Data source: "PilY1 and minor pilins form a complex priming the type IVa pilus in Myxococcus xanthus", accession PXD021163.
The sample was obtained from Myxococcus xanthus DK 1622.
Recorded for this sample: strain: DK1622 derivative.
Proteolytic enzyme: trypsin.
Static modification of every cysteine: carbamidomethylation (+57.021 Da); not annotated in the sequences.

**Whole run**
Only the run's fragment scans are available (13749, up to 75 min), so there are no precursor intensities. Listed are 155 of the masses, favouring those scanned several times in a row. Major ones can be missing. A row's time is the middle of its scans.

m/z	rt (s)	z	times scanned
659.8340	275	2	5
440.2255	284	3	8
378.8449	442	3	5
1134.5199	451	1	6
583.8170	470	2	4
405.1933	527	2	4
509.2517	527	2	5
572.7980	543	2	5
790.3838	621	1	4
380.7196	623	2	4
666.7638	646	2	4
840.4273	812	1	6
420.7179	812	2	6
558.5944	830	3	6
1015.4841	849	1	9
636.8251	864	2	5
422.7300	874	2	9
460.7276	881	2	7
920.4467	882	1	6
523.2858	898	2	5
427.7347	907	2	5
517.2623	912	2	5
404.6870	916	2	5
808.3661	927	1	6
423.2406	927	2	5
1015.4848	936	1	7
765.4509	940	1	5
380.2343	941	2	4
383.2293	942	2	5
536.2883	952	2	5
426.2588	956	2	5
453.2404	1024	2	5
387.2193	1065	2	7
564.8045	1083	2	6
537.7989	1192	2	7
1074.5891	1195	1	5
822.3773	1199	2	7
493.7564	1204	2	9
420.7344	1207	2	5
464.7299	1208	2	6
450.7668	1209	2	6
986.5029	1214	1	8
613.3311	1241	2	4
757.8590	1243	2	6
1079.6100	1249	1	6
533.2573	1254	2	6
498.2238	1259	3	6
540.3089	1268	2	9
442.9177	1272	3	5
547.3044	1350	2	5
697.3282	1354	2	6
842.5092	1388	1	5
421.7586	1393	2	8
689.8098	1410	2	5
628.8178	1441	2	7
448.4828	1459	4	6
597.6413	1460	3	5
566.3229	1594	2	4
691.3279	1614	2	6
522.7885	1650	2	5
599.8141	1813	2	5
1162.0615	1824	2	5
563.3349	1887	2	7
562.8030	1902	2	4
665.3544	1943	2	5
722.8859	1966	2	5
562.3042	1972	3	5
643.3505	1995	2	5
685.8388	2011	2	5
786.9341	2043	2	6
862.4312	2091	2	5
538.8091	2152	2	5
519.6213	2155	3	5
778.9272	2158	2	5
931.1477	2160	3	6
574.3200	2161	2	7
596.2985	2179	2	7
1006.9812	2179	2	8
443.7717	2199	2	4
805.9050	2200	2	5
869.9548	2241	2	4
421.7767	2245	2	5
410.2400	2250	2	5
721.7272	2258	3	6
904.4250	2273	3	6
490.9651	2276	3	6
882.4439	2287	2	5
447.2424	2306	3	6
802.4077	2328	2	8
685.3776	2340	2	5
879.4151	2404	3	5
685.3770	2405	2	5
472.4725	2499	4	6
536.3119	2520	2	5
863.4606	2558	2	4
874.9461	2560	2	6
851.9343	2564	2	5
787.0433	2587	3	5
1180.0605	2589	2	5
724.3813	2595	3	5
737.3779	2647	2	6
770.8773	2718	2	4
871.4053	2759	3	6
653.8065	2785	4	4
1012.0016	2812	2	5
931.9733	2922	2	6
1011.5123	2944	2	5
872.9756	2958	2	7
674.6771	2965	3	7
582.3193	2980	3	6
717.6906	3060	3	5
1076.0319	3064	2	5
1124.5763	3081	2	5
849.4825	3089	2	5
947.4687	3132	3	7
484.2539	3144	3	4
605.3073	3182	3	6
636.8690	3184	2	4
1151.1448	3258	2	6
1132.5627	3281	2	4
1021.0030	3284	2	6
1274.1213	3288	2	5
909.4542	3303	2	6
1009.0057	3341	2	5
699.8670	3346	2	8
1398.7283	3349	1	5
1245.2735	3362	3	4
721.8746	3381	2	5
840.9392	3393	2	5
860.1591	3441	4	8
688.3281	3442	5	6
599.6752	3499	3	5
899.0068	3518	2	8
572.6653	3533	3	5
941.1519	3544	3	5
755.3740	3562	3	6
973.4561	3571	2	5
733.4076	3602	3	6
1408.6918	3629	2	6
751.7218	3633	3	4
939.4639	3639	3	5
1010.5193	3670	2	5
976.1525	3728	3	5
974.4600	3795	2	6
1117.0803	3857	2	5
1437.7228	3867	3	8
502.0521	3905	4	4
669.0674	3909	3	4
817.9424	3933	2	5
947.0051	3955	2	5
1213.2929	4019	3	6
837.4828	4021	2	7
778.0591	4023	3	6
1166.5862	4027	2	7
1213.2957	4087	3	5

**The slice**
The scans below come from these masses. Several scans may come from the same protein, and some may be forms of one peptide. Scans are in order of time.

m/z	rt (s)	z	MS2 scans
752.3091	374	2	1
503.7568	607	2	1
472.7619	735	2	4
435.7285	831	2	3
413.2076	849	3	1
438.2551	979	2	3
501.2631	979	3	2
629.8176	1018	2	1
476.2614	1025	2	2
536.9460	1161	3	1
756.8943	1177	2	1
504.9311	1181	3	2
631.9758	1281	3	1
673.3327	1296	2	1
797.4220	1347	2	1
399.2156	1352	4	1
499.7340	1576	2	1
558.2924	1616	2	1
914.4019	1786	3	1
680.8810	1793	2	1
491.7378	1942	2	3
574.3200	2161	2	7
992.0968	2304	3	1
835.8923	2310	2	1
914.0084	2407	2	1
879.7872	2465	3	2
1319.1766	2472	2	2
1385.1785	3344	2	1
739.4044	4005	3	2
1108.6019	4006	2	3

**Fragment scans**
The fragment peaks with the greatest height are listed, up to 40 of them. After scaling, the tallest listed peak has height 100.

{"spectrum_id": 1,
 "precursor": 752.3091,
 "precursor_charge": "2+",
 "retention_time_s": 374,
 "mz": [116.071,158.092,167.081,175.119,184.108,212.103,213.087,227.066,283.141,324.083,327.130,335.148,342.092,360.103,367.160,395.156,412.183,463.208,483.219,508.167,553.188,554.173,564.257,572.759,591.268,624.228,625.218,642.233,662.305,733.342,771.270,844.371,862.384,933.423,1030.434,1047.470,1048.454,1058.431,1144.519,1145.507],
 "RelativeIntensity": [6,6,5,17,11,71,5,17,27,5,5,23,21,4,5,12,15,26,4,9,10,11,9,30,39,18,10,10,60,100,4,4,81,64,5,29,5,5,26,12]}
Possible identities:
- EDDPNAEAAQQCR - high
Explained peaks:
- 175.12: y1
- 335.15: y2
- 463.21: y3
- 591.27: y4
- 662.31: y5
- 733.34: y6
- 862.38: y7
- 933.42: y8
- 1047.47: y9
- 1144.52: y10
- 572.76: y10++
- 360.10: b3
- 642.23: b6
- 158.09: y1-NH3
- 844.37: y7-H2O
- 1030.43: y9-NH3
- 227.07: b2-H2O
- 342.09: b3-H2O
- 553.19: b5-H2O
- 554.17: b5-NH3
- 624.23: b6-H2O
- 184.11: internal-PN-CO
- 212.10: internal-PN
- 213.09: internal-DP
- 283.14: internal-PNA
- 327.13: internal-DPN
- 412.18: internal-PNAE
- 483.22: internal-PNAEA

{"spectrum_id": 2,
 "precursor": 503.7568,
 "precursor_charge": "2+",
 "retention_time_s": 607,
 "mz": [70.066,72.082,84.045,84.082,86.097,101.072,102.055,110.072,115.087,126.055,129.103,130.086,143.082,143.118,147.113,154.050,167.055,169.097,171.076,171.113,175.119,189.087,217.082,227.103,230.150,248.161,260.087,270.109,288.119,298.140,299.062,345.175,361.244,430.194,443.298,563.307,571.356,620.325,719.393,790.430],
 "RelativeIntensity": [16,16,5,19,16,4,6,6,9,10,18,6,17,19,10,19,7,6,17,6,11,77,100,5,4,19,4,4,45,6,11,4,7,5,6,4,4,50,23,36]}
Possible identities:
- SEAVGSDITK - high
Explained peaks:
- 147.11: y1
- 248.16: y2
- 361.24: y3
- 563.31: y5
- 620.33: y6
- 719.39: y7
- 790.43: y8
- 217.08: b2
- 288.12: b3
- 129.10: y1-H2O
- 130.09: y1-NH3
- 230.15: y2-H2O
- 270.11: b3-H2O
- 189.09: a2
- 143.12: internal-AV-CO
- 171.11: internal-AV
- 260.09: internal-GSD
- 72.08: Imm-V
- 84.05: Imm-E-H2O
- 84.08: Imm-K-NH3
- 86.10: Imm-L/I
- 102.06: Imm-E

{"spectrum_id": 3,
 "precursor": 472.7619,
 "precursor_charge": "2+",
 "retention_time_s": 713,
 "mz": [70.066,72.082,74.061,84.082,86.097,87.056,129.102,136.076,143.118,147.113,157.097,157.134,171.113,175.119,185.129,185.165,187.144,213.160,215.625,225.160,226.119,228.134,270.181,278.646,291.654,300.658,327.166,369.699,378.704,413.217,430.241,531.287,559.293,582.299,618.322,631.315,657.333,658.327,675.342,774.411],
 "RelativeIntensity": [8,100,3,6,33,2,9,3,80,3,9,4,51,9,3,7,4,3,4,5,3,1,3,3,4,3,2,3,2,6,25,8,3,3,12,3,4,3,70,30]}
Possible identities:
- GIVGSTPSAR - high
Explained peaks:
- 175.12: y1
- 430.24: y4
- 531.29: y5
- 618.32: y6
- 675.34: y7
- 774.41: y8
- 171.11: b2
- 270.18: b3
- 413.22: y4-NH3
- 300.66: y6-H2O++
- 657.33: y7-H2O
- 378.70: y8-H2O++
- 143.12: a2
- 129.10: internal-VG-CO
- 157.10: internal-VG
- 185.17: internal-IV-CO
- 213.16: internal-IV
- 70.07: Imm-P
- 72.08: Imm-V
- 74.06: Imm-T
- 86.10: Imm-L/I

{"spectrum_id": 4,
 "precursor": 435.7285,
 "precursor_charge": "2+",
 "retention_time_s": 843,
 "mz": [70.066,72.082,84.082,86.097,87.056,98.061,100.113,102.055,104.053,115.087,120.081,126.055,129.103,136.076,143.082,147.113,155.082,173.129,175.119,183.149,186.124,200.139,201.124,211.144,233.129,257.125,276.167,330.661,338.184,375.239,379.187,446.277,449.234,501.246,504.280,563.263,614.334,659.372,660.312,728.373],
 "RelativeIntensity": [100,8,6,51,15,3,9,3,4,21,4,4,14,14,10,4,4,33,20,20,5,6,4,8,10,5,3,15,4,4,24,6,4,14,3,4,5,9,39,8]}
Possible identities:
- AANIYYR - high
Explained peaks:
- 175.12: y1
- 338.18: y2
- 501.25: y3
- 614.33: y4
- 728.37: y5
- 143.08: b2
- 257.13: b3
- 115.09: a2
- 86.10: Imm-L/I
- 87.06: Imm-N
- 136.08: Imm-Y

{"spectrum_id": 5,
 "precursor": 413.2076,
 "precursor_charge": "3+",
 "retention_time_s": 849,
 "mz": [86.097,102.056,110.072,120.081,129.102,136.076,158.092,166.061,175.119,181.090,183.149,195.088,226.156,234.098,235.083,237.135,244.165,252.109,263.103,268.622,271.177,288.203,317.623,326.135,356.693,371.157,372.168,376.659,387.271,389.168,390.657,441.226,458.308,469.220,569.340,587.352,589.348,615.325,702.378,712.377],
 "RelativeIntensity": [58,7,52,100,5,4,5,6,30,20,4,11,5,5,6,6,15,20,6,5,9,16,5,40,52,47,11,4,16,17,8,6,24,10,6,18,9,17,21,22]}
Possible identities:
- HNHFDEAVLR - high
Explained peaks:
- 175.12: y1
- 288.20: y2
- 387.27: y3
- 458.31: y4
- 587.35: y5
- 702.38: y6
- 252.11: b2
- 389.17: b3
- 195.09: b3++
- 268.62: b4++
- 326.14: b5++
- 390.66: b6++
- 158.09: y1-NH3
- 271.18: y2-NH3
- 569.34: y5-H2O
- 234.10: b2-H2O
- 235.08: b2-NH3
- 371.16: b3-H2O
- 317.62: b5-NH3++
- 263.10: internal-FD
- 86.10: Imm-L/I
- 102.06: Imm-E
- 110.07: Imm-H
- 120.08: Imm-F

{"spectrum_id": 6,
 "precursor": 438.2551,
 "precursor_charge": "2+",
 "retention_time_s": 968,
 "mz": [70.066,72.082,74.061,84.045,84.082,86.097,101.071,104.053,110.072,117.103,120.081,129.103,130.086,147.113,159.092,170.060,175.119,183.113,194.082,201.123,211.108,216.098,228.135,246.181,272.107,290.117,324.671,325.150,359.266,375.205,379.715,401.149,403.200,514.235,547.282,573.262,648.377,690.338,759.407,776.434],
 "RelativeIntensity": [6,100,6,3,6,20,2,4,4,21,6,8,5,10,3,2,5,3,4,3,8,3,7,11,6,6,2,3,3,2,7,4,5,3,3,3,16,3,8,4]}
Possible identities:
- VQGTMIVK - high
Explained peaks:
- 147.11: y1
- 246.18: y2
- 359.27: y3
- 648.38: y6
- 776.43: y7
- 228.14: b2
- 129.10: y1-H2O
- 130.09: y1-NH3
- 759.41: y7-NH3
- 379.72: y7-H2O++
- 211.11: b2-NH3
- 272.11: internal-GTM-H2O
- 290.12: internal-GTM
- 403.20: internal-GTMI
- 72.08: Imm-V
- 74.06: Imm-T
- 84.05: Imm-Q-NH3
- 84.08: Imm-K-NH3
- 86.10: Imm-L/I
- 101.07: Imm-Q
- 104.05: Imm-M

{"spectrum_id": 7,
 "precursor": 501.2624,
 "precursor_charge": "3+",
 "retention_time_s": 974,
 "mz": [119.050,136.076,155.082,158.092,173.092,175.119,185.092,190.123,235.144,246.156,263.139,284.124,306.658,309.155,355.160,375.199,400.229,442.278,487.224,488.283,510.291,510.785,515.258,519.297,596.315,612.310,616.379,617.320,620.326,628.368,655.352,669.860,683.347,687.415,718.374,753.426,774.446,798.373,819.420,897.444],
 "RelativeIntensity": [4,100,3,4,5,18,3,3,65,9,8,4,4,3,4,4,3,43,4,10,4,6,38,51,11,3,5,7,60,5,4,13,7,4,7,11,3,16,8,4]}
Possible identities:
- RGSVDPATTELEAR - fairly high
Explained peaks:
- 175.12: y1
- 246.16: y2
- 375.20: y3
- 488.28: y4
- 617.32: y5
- 718.37: y6
- 819.42: y7
- 400.23: b4
- 515.26: b5
- 612.31: b6
- 306.66: b6++
- 683.35: b7
- 158.09: y1-NH3
- 655.35: a7
- 284.12: internal-DPA

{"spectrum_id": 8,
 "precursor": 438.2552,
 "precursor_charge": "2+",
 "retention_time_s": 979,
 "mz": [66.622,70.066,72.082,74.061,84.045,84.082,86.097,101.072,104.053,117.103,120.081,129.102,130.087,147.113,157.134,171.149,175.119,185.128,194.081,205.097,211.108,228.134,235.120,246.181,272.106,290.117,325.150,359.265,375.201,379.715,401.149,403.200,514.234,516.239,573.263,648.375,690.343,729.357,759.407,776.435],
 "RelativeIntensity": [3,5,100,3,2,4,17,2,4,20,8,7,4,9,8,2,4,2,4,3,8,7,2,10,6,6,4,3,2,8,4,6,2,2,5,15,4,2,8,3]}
The same precursor as scan 6 and at about the same time. The peaks in common include scan 6's b2, y1, y2, y3, y6 and y7.
Possible identities:
- VQGTMIVK - high
Explained peaks:
- 147.11: y1
- 246.18: y2
- 359.27: y3
- 648.38: y6
- 776.44: y7
- 228.13: b2
- 129.10: y1-H2O
- 130.09: y1-NH3
- 759.41: y7-NH3
- 379.72: y7-H2O++
- 211.11: b2-NH3
- 272.11: internal-GTM-H2O
- 290.12: internal-GTM
- 403.20: internal-GTMI
- 72.08: Imm-V
- 74.06: Imm-T
- 84.05: Imm-Q-NH3
- 84.08: Imm-K-NH3
- 86.10: Imm-L/I
- 101.07: Imm-Q
- 104.05: Imm-M

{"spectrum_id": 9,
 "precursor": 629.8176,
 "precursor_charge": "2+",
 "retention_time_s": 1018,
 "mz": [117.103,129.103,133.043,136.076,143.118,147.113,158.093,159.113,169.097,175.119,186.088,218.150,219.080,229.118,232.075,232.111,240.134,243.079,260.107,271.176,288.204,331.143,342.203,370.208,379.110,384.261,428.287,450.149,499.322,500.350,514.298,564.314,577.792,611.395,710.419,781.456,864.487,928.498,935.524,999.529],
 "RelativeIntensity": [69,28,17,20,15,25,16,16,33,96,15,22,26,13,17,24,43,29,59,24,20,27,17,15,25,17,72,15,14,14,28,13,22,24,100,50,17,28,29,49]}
Possible identities:
- VCAM[+15.9949]APNAPLAK - high
Explained peaks:
- 147.11: y1
- 218.15: y2
- 428.29: y4
- 499.32: y5
- 710.42: y7
- 781.46: y8
- 928.50: y9
- 999.53: y10
- 260.11: b2
- 331.14: b3
- 129.10: y1-H2O
- 864.49: y9-CH4SO
- 935.52: y10-CH4SO
- 232.11: a2
- 379.11: internal-CAM[+15.9949]
- 450.15: internal-CAM[+15.9949]A
- 564.31: internal-PNAPLA
- 133.04: Imm-C(cam)

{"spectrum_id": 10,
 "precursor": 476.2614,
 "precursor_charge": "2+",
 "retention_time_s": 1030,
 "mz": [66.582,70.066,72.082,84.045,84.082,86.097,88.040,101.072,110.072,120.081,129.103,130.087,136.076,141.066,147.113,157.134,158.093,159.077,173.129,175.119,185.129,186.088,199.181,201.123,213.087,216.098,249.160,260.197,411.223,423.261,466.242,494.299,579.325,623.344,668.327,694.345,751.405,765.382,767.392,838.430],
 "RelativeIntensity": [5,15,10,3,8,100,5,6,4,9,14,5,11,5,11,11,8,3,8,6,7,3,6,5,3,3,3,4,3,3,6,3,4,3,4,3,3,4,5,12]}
Possible identities:
- LAVEQYTK - high
Explained peaks:
- 147.11: y1
- 411.22: y3
- 668.33: y5
- 767.39: y6
- 838.43: y7
- 185.13: b2
- 129.10: y1-H2O
- 130.09: y1-NH3
- 157.13: a2
- 72.08: Imm-V
- 84.05: Imm-E-H2O
- 84.08: Imm-K-NH3
- 86.10: Imm-L/I
- 101.07: Imm-Q
- 136.08: Imm-Y

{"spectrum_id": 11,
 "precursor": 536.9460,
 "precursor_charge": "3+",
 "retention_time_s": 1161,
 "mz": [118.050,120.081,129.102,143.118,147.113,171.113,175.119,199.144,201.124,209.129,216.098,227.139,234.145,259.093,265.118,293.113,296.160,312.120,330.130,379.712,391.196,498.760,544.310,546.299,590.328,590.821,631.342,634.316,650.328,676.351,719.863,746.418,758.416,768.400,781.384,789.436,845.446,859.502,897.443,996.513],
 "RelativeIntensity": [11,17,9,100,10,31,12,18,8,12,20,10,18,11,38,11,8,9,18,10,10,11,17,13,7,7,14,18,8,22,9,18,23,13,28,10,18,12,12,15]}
Possible identities:
- AVEEAIVEHSPNVSK - high
Explained peaks:
- 147.11: y1
- 234.15: y2
- 544.31: y5
- 631.34: y6
- 768.40: y7
- 897.44: y8
- 996.51: y9
- 498.76: y9++
- 590.82: y11++
- 719.86: y13++
- 171.11: b2
- 129.10: y1-H2O
- 546.30: y10-H2O++
- 143.12: a2
- 259.09: internal-EE
- 312.12: internal-EEA-H2O
- 330.13: internal-EEA

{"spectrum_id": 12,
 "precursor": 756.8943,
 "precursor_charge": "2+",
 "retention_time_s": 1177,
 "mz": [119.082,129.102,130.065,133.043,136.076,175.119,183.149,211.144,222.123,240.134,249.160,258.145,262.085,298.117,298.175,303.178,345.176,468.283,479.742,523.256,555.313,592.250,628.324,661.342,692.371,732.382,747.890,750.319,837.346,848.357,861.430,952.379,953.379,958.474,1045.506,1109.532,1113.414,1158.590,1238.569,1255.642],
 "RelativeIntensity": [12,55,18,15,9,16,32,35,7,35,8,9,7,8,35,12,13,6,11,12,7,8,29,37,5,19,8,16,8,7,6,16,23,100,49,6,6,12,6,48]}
Possible identities:
- EKPLSPEAPGFQGR - high
Explained peaks:
- 175.12: y1
- 661.34: y6
- 732.38: y7
- 958.47: y9
- 479.74: y9++
- 1045.51: y10
- 523.26: y10++
- 1158.59: y11
- 1255.64: y12
- 628.32: y12++
- 692.37: y13++
- 258.15: b2
- 468.28: b4
- 555.31: b5
- 240.13: b2-H2O
- 747.89: p-H2O++
- 183.15: internal-PL-CO
- 211.14: internal-PL
- 298.18: internal-PLS

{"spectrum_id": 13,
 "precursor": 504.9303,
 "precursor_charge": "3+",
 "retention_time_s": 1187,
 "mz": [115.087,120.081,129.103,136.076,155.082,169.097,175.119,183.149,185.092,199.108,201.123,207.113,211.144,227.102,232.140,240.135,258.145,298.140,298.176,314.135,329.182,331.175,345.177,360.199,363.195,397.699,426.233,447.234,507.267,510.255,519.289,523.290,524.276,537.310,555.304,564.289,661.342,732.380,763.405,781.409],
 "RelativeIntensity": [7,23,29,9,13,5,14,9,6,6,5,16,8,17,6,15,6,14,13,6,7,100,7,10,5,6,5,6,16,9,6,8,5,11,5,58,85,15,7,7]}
The same neutral mass as scan 12, in a different charge state and at about the same time. Shared peaks include scan 12's b2, y1, y6 and y7.
Possible identities:
- EKPLSPEAPGFQGR - high
Explained peaks:
- 175.12: y1
- 232.14: y2
- 360.20: y3
- 507.27: y4
- 564.29: y5
- 661.34: y6
- 331.18: y6++
- 732.38: y7
- 258.15: b2
- 781.41: b7
- 240.14: b2-H2O
- 169.10: b3-H2O++
- 763.41: b7-H2O
- 155.08: internal-PG
- 183.15: internal-PL-CO
- 185.09: internal-SP
- 199.11: internal-PE-CO
- 201.12: internal-LS
- 211.14: internal-PL
- 227.10: internal-PE
- 298.14: internal-PEA
- 298.18: internal-PLS
- 314.14: internal-SPE
- 120.08: Imm-F

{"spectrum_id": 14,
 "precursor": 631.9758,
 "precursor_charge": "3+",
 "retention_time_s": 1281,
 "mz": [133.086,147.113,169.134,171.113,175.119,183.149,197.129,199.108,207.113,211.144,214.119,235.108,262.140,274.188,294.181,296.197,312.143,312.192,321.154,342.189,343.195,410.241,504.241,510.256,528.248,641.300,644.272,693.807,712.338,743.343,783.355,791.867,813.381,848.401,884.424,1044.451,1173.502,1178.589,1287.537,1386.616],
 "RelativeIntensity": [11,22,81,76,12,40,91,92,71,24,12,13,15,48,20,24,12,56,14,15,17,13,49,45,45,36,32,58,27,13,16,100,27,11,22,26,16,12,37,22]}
Possible identities:
- TPLPVVNECATAHGGQDK - high
Explained peaks:
- 147.11: y1
- 262.14: y2
- 504.24: y5
- 641.30: y6
- 321.15: y6++
- 712.34: y7
- 813.38: y8
- 884.42: y9
- 1044.45: y10
- 1173.50: y11
- 1287.54: y12
- 644.27: y12++
- 1386.62: y13
- 693.81: y13++
- 743.34: y14++
- 791.87: y15++
- 528.25: y15+++
- 199.11: b2
- 312.19: b3
- 783.36: y15-NH3++
- 294.18: b3-H2O
- 171.11: a2
- 169.13: internal-PV-CO
- 183.15: internal-PL-CO
- 197.13: internal-PV
- 211.14: internal-PL
- 214.12: internal-VN
- 296.20: internal-PVV
- 410.24: internal-PVVN

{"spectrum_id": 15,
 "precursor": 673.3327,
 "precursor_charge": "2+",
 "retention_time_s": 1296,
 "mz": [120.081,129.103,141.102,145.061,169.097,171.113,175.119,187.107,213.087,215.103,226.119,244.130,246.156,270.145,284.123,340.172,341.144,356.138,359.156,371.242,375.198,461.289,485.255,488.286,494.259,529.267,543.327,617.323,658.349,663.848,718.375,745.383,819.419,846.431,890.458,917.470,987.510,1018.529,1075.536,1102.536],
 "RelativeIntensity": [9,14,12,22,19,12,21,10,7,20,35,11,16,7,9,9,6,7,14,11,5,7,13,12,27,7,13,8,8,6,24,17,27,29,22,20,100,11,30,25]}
Compared with scan 7, the neutral mass is about 156.11 Da lighter. Recurring here: that scan's y1, y2, y3, y4, y5, y6 and y7.
Possible identities:
- GSVDPATTELEAR - high
Explained peaks:
- 175.12: y1
- 246.16: y2
- 375.20: y3
- 488.29: y4
- 617.32: y5
- 718.38: y6
- 819.42: y7
- 890.46: y8
- 987.51: y9
- 494.26: y9++
- 1102.54: y10
- 145.06: b2
- 244.13: b3
- 359.16: b4
- 485.26: y9-H2O++
- 226.12: b3-H2O
- 341.14: b4-H2O
- 141.10: internal-PA-CO
- 169.10: internal-PA
- 187.11: internal-SV
- 213.09: internal-DP
- 215.10: internal-VD
- 270.15: internal-PAT
- 284.12: internal-DPA
Probable second peptide in the scan: LGVGTATSDATPVR/2 at m/z 672.86, with b2 171.11, y3 371.24, y5 543.33, y6 658.35, y7 745.38, y8 846.43, y9 917.47, y11 1075.54

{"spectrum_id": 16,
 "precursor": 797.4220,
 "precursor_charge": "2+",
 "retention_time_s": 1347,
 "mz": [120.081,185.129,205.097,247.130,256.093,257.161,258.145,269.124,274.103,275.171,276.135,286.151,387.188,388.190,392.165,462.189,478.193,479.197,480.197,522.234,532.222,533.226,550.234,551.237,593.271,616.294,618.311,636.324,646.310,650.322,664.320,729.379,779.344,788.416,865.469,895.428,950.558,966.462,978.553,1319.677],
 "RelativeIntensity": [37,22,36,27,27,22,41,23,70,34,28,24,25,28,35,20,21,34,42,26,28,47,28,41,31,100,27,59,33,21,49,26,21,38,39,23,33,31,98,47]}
Possible identities:
- ERPFVHVLPEDQK - fairly high
Explained peaks:
- 275.17: y2
- 616.29: y5
- 729.38: y6
- 286.15: b2
- 865.47: b7
- 978.55: b8
- 1319.68: b11
- 257.16: y2-H2O
- 258.15: y2-NH3
- 269.12: b2-NH3
- 950.56: a8
- 788.42: p-H2O++
- 120.08: Imm-F

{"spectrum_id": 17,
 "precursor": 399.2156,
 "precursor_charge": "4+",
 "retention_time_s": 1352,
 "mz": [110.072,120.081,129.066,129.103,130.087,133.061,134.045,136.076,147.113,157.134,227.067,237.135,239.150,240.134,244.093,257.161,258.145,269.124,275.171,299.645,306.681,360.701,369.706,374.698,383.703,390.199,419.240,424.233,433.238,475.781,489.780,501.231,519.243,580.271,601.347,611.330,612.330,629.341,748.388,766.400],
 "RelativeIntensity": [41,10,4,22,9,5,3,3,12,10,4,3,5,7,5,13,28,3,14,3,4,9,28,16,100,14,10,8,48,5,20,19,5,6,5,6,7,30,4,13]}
Possible identities:
- ERPFVHVLPEDQK - high
Explained peaks:
- 147.11: y1
- 275.17: y2
- 390.20: y3
- 519.24: y4
- 629.34: b5
- 766.40: b6
- 383.70: b6++
- 433.24: b7++
- 489.78: b8++
- 129.10: y1-H2O
- 130.09: y1-NH3
- 257.16: y2-H2O
- 258.15: y2-NH3
- 501.23: y4-H2O
- 299.65: y5-H2O++
- 269.12: b2-NH3
- 611.33: b5-H2O
- 748.39: b6-H2O
- 374.70: b6-H2O++
- 424.23: b7-H2O++
- 601.35: a5
- 237.14: internal-VH
- 244.09: internal-DQ
- 110.07: Imm-H
- 120.08: Imm-F

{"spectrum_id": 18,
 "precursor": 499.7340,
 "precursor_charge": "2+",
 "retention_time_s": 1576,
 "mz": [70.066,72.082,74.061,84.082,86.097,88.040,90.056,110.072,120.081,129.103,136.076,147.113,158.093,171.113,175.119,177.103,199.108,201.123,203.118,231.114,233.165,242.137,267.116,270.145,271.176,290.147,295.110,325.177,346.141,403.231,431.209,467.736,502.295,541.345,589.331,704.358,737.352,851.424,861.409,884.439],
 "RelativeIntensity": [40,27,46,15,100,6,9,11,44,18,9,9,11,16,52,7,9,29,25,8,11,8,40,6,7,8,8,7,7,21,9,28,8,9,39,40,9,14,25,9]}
Possible identities:
- M[+15.9949]FDSVLDR - high
Explained peaks:
- 175.12: y1
- 290.15: y2
- 403.23: y3
- 502.30: y4
- 589.33: y5
- 704.36: y6
- 851.42: y7
- 295.11: b2
- 158.09: y1-NH3
- 231.11: b2-CH4SO
- 346.14: b3-CH4SO
- 267.12: a2
- 467.74: p-CH4SO++
- 72.08: Imm-V
- 86.10: Imm-L/I
- 88.04: Imm-D
- 120.08: Imm-F

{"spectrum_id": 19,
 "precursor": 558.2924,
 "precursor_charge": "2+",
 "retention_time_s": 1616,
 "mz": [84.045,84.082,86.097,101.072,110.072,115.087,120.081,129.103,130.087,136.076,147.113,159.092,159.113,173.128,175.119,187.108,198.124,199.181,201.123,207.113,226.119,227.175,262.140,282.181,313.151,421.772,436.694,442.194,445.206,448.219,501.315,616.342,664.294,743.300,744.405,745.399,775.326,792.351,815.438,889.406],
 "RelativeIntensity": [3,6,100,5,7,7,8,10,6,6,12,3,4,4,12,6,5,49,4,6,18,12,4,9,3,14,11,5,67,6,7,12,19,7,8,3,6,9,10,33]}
Possible identities:
- LLPQSEWDK - high
Explained peaks:
- 147.11: y1
- 262.14: y2
- 448.22: y3
- 664.29: y5
- 792.35: y6
- 889.41: y7
- 445.21: y7++
- 227.18: b2
- 129.10: y1-H2O
- 130.09: y1-NH3
- 775.33: y6-NH3
- 436.69: y7-NH3++
- 199.18: a2
- 198.12: internal-PQ-CO
- 226.12: internal-PQ
- 313.15: internal-PQS
- 442.19: internal-PQSE
- 743.30: internal-PQSEWD
- 84.05: Imm-E-H2O
- 84.08: Imm-K-NH3
- 86.10: Imm-L/I
- 101.07: Imm-Q
- 159.09: Imm-W
Probable second peptide in the scan: VSLAQDGGVLR/2 at m/z 557.82, with y1 175.12, b2 187.11, y5 501.32, y6 616.34, y7 744.41, y8 815.44

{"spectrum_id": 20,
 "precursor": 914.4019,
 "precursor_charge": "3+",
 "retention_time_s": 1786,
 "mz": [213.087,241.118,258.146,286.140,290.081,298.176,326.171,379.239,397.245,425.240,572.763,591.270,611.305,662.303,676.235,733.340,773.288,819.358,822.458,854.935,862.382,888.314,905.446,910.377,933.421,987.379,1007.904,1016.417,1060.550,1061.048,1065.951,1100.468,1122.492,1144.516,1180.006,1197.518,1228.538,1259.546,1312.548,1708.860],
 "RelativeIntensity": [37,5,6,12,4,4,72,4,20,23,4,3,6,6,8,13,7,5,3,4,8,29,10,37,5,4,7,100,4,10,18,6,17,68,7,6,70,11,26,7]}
Relative to scan 1, this peptide measures about 1237.58 Da heavier. The peaks in common include that scan's y4, y5, y6, y7, y8, y10 and y10++.
Possible identities:
- DAVPDLVPDCREDDPNAEAAQQCR - high
Explained peaks:
- 591.27: y4
- 662.30: y5
- 733.34: y6
- 862.38: y7
- 933.42: y8
- 1144.52: y10
- 572.76: y10++
- 1259.55: y11
- 910.38: y15++
- 1016.42: y17++
- 1065.95: y18++
- 1122.49: y19++
- 1180.01: y20++
- 1228.54: y21++
- 819.36: y21+++
- 286.14: b3
- 611.31: b6
- 1007.90: y17-NH3++
- 258.15: a3
- 213.09: internal-PD
- 326.17: internal-PDL
- 425.24: internal-VPDL
- 773.29: internal-PDCRED

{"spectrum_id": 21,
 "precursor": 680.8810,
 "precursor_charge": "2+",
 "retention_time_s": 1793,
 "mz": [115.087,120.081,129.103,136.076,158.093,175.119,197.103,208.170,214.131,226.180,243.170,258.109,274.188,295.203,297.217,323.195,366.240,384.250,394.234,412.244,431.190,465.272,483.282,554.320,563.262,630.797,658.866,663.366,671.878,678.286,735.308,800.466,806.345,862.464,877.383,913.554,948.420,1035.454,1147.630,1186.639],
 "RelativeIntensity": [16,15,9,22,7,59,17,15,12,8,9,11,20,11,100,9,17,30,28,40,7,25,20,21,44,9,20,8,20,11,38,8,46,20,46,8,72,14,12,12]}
Possible identities:
- GRATISTLLSGER - fairly high
Explained peaks:
- 175.12: y1
- 862.46: y8
- 1147.63: y11
- 214.13: b2
- 800.47: b8
- 913.55: b9
- 1186.64: b12
- 158.09: y1-NH3
- 431.19: y4-NH3
- 197.10: b2-NH3
- 671.88: p-H2O++

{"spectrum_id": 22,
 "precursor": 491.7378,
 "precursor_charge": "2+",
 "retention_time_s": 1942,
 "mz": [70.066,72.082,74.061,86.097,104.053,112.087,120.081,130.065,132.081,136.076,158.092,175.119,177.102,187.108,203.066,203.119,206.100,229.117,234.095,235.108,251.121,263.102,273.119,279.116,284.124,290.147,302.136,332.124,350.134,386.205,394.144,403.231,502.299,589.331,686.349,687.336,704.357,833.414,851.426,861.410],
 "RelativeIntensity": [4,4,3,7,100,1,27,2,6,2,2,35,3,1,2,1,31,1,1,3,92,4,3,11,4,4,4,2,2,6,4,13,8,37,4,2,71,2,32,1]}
Compared with scan 18, the neutral mass is about 15.99 Da lighter. Recurring here: scan 18's y1, y2, y3, y4, y5, y6 and y7. Shifted by that mass: that scan's b2 to 279.12.
Possible identities:
- MFDSVLDR - high
Explained peaks:
- 175.12: y1
- 290.15: y2
- 403.23: y3
- 502.30: y4
- 589.33: y5
- 704.36: y6
- 851.43: y7
- 279.12: b2
- 394.14: b3
- 158.09: y1-NH3
- 273.12: y2-NH3
- 386.21: y3-NH3
- 686.35: y6-H2O
- 687.34: y6-NH3
- 833.41: y7-H2O
- 251.12: a2
- 187.11: internal-SV
- 203.07: internal-DS
- 229.12: internal-LD
- 235.11: internal-FD-CO
- 263.10: internal-FD
- 284.12: internal-DSV-H2O
- 302.14: internal-DSV
- 332.12: internal-FDS-H2O
- 350.13: internal-FDS
- 72.08: Imm-V
- 86.10: Imm-L/I
- 104.05: Imm-M
- 112.09: Imm-R-NH3
- 120.08: Imm-F

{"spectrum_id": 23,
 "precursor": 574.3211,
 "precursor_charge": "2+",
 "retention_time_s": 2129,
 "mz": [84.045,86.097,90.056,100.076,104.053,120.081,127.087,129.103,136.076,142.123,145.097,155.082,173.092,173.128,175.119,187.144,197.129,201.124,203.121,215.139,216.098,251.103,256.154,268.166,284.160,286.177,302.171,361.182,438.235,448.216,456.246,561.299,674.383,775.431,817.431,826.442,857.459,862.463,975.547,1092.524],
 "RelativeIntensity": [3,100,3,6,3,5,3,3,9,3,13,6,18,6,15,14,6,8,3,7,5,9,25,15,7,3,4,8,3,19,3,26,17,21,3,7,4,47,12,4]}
Possible identities:
- ATISTLLSGER - high
Explained peaks:
- 175.12: y1
- 361.18: y3
- 448.22: y4
- 561.30: y5
- 674.38: y6
- 775.43: y7
- 862.46: y8
- 975.55: y9
- 173.09: b2
- 286.18: b3
- 155.08: b2-H2O
- 268.17: b3-H2O
- 456.25: b5-H2O
- 145.10: a2
- 173.13: internal-IS-CO
- 187.14: internal-TI-CO
- 197.13: internal-TI-H2O
- 201.12: internal-IS
- 215.14: internal-TI
- 284.16: internal-TIS-H2O
- 302.17: internal-TIS
- 84.05: Imm-E-H2O
- 86.10: Imm-L/I

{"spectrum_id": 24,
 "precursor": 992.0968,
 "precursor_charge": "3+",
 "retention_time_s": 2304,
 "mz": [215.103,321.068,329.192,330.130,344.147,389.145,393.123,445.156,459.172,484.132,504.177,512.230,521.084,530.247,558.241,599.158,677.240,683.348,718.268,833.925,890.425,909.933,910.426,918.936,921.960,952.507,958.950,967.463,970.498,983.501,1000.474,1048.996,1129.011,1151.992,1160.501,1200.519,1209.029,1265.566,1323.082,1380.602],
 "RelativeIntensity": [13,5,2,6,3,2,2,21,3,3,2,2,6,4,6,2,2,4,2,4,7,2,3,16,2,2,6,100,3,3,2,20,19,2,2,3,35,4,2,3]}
Possible identities:
- DVDDICCYPGPGMECPRPIRPCVNP - fairly high
Explained peaks:
- 952.51: y8
- 683.35: y11++
- 890.43: y15++
- 918.94: y16++
- 967.46: y17++
- 1049.00: y18++
- 1129.01: y19++
- 1209.03: y20++
- 1265.57: y21++
- 1323.08: y22++
- 1380.60: y23++
- 215.10: b2
- 330.13: b3
- 445.16: b4
- 558.24: b5
- 718.27: b6
- 909.93: y16-H2O++
- 910.43: y16-NH3++
- 958.95: y17-NH3++
- 1200.52: y20-NH3++
- 530.25: a5
- 321.07: internal-CC
- 344.15: internal-DDI
- 484.13: internal-CCY
- 504.18: internal-DDIC

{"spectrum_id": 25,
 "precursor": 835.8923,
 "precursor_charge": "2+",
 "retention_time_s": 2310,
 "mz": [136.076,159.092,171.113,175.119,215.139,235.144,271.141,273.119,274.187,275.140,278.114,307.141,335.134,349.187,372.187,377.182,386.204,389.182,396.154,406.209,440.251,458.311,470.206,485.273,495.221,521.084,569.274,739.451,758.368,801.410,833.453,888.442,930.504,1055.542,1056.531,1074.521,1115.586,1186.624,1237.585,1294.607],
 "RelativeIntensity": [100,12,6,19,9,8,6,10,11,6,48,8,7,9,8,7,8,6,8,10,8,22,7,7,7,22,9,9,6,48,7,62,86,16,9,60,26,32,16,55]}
Possible identities:
- GGYVGYWSPATEEVR - high
Explained peaks:
- 175.12: y1
- 274.19: y2
- 801.41: y7
- 888.44: y8
- 1074.52: y9
- 1237.59: y10
- 1294.61: y11
- 278.11: b3
- 377.18: b4
- 386.20: y3-NH3
- 349.19: a4
- 136.08: Imm-Y
- 159.09: Imm-W

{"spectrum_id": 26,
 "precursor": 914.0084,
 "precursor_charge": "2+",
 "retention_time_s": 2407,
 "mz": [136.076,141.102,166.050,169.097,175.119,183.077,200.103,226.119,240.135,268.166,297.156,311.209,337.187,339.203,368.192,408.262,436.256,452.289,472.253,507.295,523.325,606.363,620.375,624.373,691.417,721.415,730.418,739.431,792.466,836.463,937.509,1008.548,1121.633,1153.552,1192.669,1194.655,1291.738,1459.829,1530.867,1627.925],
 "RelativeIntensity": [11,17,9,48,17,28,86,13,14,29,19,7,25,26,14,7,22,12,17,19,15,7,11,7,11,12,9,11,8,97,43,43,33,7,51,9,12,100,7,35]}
Possible identities:
- AQPAPAVALATPGPLPAER - high
Explained peaks:
- 175.12: y1
- 472.25: y4
- 836.46: y8
- 937.51: y9
- 1008.55: y10
- 1121.63: y11
- 1192.67: y12
- 1291.74: y13
- 1459.83: y15
- 730.42: y15++
- 1530.87: y16
- 1627.93: y17
- 200.10: b2
- 297.16: b3
- 368.19: b4
- 721.42: y15-H2O++
- 183.08: b2-NH3
- 141.10: internal-PA-CO
- 169.10: internal-PA
- 226.12: internal-QP
- 240.14: internal-APA
- 268.17: internal-PAV
- 337.19: internal-PAPA
- 339.20: internal-APAV
- 436.26: internal-PAPAV
- 452.29: internal-PAVAL
- 507.30: internal-PAPAVA
- 523.33: internal-PAVALA

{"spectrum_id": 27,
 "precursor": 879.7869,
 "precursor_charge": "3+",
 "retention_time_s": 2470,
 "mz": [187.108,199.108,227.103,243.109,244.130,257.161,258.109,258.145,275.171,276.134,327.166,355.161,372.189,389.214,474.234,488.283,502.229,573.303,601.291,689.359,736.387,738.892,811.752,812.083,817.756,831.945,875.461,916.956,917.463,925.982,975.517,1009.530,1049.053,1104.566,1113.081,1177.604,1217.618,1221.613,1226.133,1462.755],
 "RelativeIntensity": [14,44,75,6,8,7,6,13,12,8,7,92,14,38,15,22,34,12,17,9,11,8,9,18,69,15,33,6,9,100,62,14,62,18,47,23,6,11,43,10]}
Possible identities:
- SVPEQFVTSSVVRPDSASYIVNQK - high
Explained peaks:
- 275.17: y2
- 389.21: y3
- 488.28: y4
- 1009.53: y9
- 1221.61: y11
- 689.36: y12++
- 738.89: y13++
- 831.95: y15++
- 875.46: y16++
- 925.98: y17++
- 975.52: y18++
- 1049.05: y19++
- 1113.08: y20++
- 1177.60: y21++
- 1226.13: y22++
- 817.76: y22+++
- 187.11: b2
- 257.16: y2-H2O
- 258.15: y2-NH3
- 372.19: y3-NH3
- 917.46: y17-NH3++
- 1104.57: y20-NH3++
- 1217.62: y22-NH3++
- 199.11: internal-PE-CO
- 227.10: internal-PE
- 243.11: internal-NQ
- 258.11: internal-EQ
- 276.13: internal-QF
- 355.16: internal-PEQ
- 502.23: internal-PEQF

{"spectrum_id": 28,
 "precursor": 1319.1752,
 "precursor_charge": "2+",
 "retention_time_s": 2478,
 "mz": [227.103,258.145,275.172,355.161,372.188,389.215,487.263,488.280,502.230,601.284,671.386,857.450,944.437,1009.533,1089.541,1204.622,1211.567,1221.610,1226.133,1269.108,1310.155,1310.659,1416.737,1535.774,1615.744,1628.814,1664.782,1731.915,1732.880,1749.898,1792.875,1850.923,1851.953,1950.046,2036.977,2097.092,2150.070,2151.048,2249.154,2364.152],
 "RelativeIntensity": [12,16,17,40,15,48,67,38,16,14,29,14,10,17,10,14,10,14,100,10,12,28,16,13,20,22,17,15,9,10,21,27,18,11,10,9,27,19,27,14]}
Same neutral mass as scan 27, at another charge and at about the same time. Recurring here: that scan's y2, y3, y4, y9, y11 and y22++.
Possible identities:
- SVPEQFVTSSVVRPDSASYIVNQK - fairly high
Explained peaks:
- 275.17: y2
- 389.22: y3
- 488.28: y4
- 1009.53: y9
- 1221.61: y11
- 1749.90: y16
- 1950.05: y18
- 2097.09: y19
- 1226.13: y22++
- 1416.74: b13
- 1628.81: b15
- 2036.98: b19
- 2150.07: b20
- 2249.15: b21
- 258.15: y2-NH3
- 372.19: y3-NH3
- 1731.92: y16-H2O
- 1732.88: y16-NH3
- 1310.16: p-H2O++
- 1310.66: p-NH3++
- 227.10: internal-PE
- 355.16: internal-PEQ
- 502.23: internal-PEQF

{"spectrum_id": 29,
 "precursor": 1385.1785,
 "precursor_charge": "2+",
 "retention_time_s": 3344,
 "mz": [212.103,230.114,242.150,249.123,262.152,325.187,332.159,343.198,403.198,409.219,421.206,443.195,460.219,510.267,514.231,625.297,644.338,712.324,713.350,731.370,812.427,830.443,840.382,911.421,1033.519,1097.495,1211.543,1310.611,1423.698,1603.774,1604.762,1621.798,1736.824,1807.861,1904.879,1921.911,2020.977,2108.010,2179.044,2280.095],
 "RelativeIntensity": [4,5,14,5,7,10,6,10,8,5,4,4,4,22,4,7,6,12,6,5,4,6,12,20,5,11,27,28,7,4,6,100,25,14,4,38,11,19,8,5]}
Possible identities:
- IQTFTASVNADPTIVNWAQSDTFSR - high
Explained peaks:
- 262.15: y2
- 409.22: y3
- 510.27: y4
- 625.30: y5
- 712.32: y6
- 840.38: y7
- 911.42: y8
- 1097.50: y9
- 1211.54: y10
- 1310.61: y11
- 1423.70: y12
- 1621.80: y14
- 1736.82: y15
- 1807.86: y16
- 1921.91: y17
- 2020.98: y18
- 2108.01: y19
- 2179.04: y20
- 2280.10: y21
- 242.15: b2
- 343.20: b3
- 1603.77: y14-H2O
- 1604.76: y14-NH3
- 1904.88: y17-NH3
- 325.19: b3-H2O
- 644.34: b6-H2O
- 731.37: b7-H2O
- 830.44: b8-H2O
- 212.10: internal-QT-H2O
- 230.11: internal-QT
- 249.12: internal-TF
- 421.21: internal-TFTA

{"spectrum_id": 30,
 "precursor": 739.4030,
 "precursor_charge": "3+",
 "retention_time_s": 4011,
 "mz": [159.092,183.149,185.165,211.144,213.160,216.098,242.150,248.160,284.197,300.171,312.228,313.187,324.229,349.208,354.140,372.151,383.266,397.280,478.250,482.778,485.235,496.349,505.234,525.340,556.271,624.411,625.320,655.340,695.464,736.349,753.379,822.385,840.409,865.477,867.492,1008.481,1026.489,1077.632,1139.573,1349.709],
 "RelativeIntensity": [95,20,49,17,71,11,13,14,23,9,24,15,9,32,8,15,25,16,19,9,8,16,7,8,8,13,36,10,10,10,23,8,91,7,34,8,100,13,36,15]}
Possible identities:
- VLVALQAGDPLLWSQFETTK - high
Explained peaks:
- 248.16: y2
- 349.21: y3
- 478.25: y4
- 625.32: y5
- 753.38: y6
- 840.41: y7
- 1026.49: y8
- 1139.57: y9
- 1349.71: y11
- 213.16: b2
- 312.23: b3
- 383.27: b4
- 496.35: b5
- 624.41: b6
- 867.49: b9
- 1077.63: b11
- 736.35: y6-NH3
- 1008.48: y8-H2O
- 505.23: y8-NH3++
- 185.17: a2
- 183.15: internal-PL-CO
- 211.14: internal-PL
- 216.10: internal-SQ
- 242.15: internal-LQ
- 284.20: internal-LVA
- 300.17: internal-LW
- 313.19: internal-ALQ
- 324.23: internal-PLL
- 372.15: internal-QAGD
- 397.28: internal-LVAL
- 159.09: Imm-W

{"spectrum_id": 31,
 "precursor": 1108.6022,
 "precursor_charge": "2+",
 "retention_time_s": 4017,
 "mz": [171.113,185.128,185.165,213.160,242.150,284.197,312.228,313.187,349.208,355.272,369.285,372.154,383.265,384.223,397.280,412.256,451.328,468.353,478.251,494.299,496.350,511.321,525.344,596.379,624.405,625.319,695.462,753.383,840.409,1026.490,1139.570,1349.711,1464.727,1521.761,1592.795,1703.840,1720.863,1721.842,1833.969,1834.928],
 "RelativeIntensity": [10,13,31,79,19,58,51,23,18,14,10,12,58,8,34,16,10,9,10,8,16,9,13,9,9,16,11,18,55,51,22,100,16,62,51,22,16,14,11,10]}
The same neutral mass as scan 30, in a different charge state and at about the same time. Shared peaks include that scan's y3, y4, y5, y6, y7, y8, y9 and y11.
Possible identities:
- VLVALQAGDPLLWSQFETTK - high
Explained peaks:
- 349.21: y3
- 478.25: y4
- 625.32: y5
- 753.38: y6
- 840.41: y7
- 1026.49: y8
- 1139.57: y9
- 1349.71: y11
- 1464.73: y12
- 1521.76: y13
- 1592.80: y14
- 1720.86: y15
- 213.16: b2
- 312.23: b3
- 383.27: b4
- 496.35: b5
- 624.41: b6
- 1703.84: y15-NH3
- 185.17: a2
- 355.27: a4
- 468.35: a5
- 171.11: internal-VA
- 185.13: internal-AL
- 242.15: internal-LQ
- 284.20: internal-LVA
- 313.19: internal-ALQ
- 372.15: internal-QAGD
- 384.22: internal-ALQA
- 397.28: internal-LVAL
- 412.26: internal-VALQ

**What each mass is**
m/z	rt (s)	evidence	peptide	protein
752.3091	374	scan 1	EDDPNAEAAQQCR	Lipoprotein (Q1D8Z4)
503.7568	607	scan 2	SEAVGSDITK	Tetratricopeptide repeat protein (Q1D2U5)
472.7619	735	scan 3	GIVGSTPSAR	PAP2 family protein (Q1D940)
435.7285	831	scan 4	AANIYYR	Tetratricopeptide repeat protein (Q1D2U5)
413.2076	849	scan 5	HNHFDEAVLR	Tetratricopeptide repeat protein (Q1D2U5)
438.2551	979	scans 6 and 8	VQGTMIVK	TonB protein (Q1DCB7)
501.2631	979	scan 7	RGSVDPATTELEAR	MotA/TolQ/ExbB proton channel family protein (Q1D811)
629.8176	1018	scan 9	VCAM[+15.9949]APNAPLAK	MotA/TolQ/ExbB proton channel family protein (Q1D811)
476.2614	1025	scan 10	LAVEQYTK	Tetratricopeptide repeat protein (Q1D2U5)
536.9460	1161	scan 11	AVEEAIVEHSPNVSK	MotA/TolQ/ExbB proton channel family protein (Q1D811)
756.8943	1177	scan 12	EKPLSPEAPGFQGR	Tetratricopeptide repeat protein (Q1D2U5)
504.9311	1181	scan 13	EKPLSPEAPGFQGR	Tetratricopeptide repeat protein (Q1D2U5)
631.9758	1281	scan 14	TPLPVVNECATAHGGQDK	Lipoprotein (Q1D8Z4)
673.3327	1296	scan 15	GSVDPATTELEAR	MotA/TolQ/ExbB proton channel family protein (Q1D811)
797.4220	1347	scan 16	ERPFVHVLPEDQK	PAP2 family protein (Q1D940)
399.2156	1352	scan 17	ERPFVHVLPEDQK	PAP2 family protein (Q1D940)
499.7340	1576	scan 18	M[+15.9949]FDSVLDR	TonB protein (Q1DCB7)
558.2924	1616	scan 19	LLPQSEWDK	Lipoprotein (Q1D8Z4)
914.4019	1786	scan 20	DAVPDLVPDCREDDPNAEAAQQCR	Lipoprotein (Q1D8Z4)
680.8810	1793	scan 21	GRATISTLLSGER	Flp pilus assembly protein CpaB (Q1D3F5)
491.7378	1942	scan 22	MFDSVLDR	TonB protein (Q1DCB7)
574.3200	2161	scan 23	ATISTLLSGER	Flp pilus assembly protein CpaB (Q1D3F5)
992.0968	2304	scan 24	DVDDICCYPGPGMECPRPIRPCVNP	Lipoprotein (Q1D8Z4)
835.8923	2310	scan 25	GGYVGYWSPATEEVR	Uncharacterized protein (Q1DD64)
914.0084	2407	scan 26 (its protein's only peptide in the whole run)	AQPAPAVALATPGPLPAER	Membrane protein (Q1D0Q0) (rests on one peptide)
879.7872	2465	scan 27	SVPEQFVTSSVVRPDSASYIVNQK	Flp pilus assembly protein CpaB (Q1D3F5)
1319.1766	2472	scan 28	SVPEQFVTSSVVRPDSASYIVNQK	Flp pilus assembly protein CpaB (Q1D3F5)
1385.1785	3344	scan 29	IQTFTASVNADPTIVNWAQSDTFSR	Lipoprotein (Q1D8Z4)
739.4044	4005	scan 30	VLVALQAGDPLLWSQFETTK	Flp pilus assembly protein CpaB (Q1D3F5)
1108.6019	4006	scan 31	VLVALQAGDPLLWSQFETTK	Flp pilus assembly protein CpaB (Q1D3F5)

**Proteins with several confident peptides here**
- Scans 1, 14, 19, 20, 24 and 29: 6 peptides of Lipoprotein (MXAN_2660, Q1D8Z4). These scans cover residues 43-60, 329-337, 484-508, 580-603 and 632-656 of its 656 residues.
- Scans 2, 4, 5, 10, 12 and 13: 5 peptides of Tetratricopeptide repeat protein (MXAN_4870, Q1D2U5). These scans cover residues 183-190, 396-409, 583-592 and 627-643 of its 1218 residues.
- Scans 3, 16 and 17: 2 peptides of PAP2 family protein (MXAN_2614, Q1D940). These scans cover residues 96-105 and 170-182 of its 302 residues.
- Scans 6, 8, 18 and 22: 2 peptides of TonB protein (MXAN_1449, Q1DCB7). These scans cover residues 1-8 and 185-192 of its 250 residues.
- Scans 7, 9, 11 and 15: 4 peptides of MotA/TolQ/ExbB proton channel family protein (MXAN_3003, Q1D811). These scans cover residues 105-116, 135-149 and 245-258 of its 260 residues.
- Scans 21, 23, 27, 28, 30 and 31: 4 peptides of Flp pilus assembly protein CpaB (MXAN_4652, Q1D3F5). These scans cover residues 64-107 and 231-243 of its 271 residues.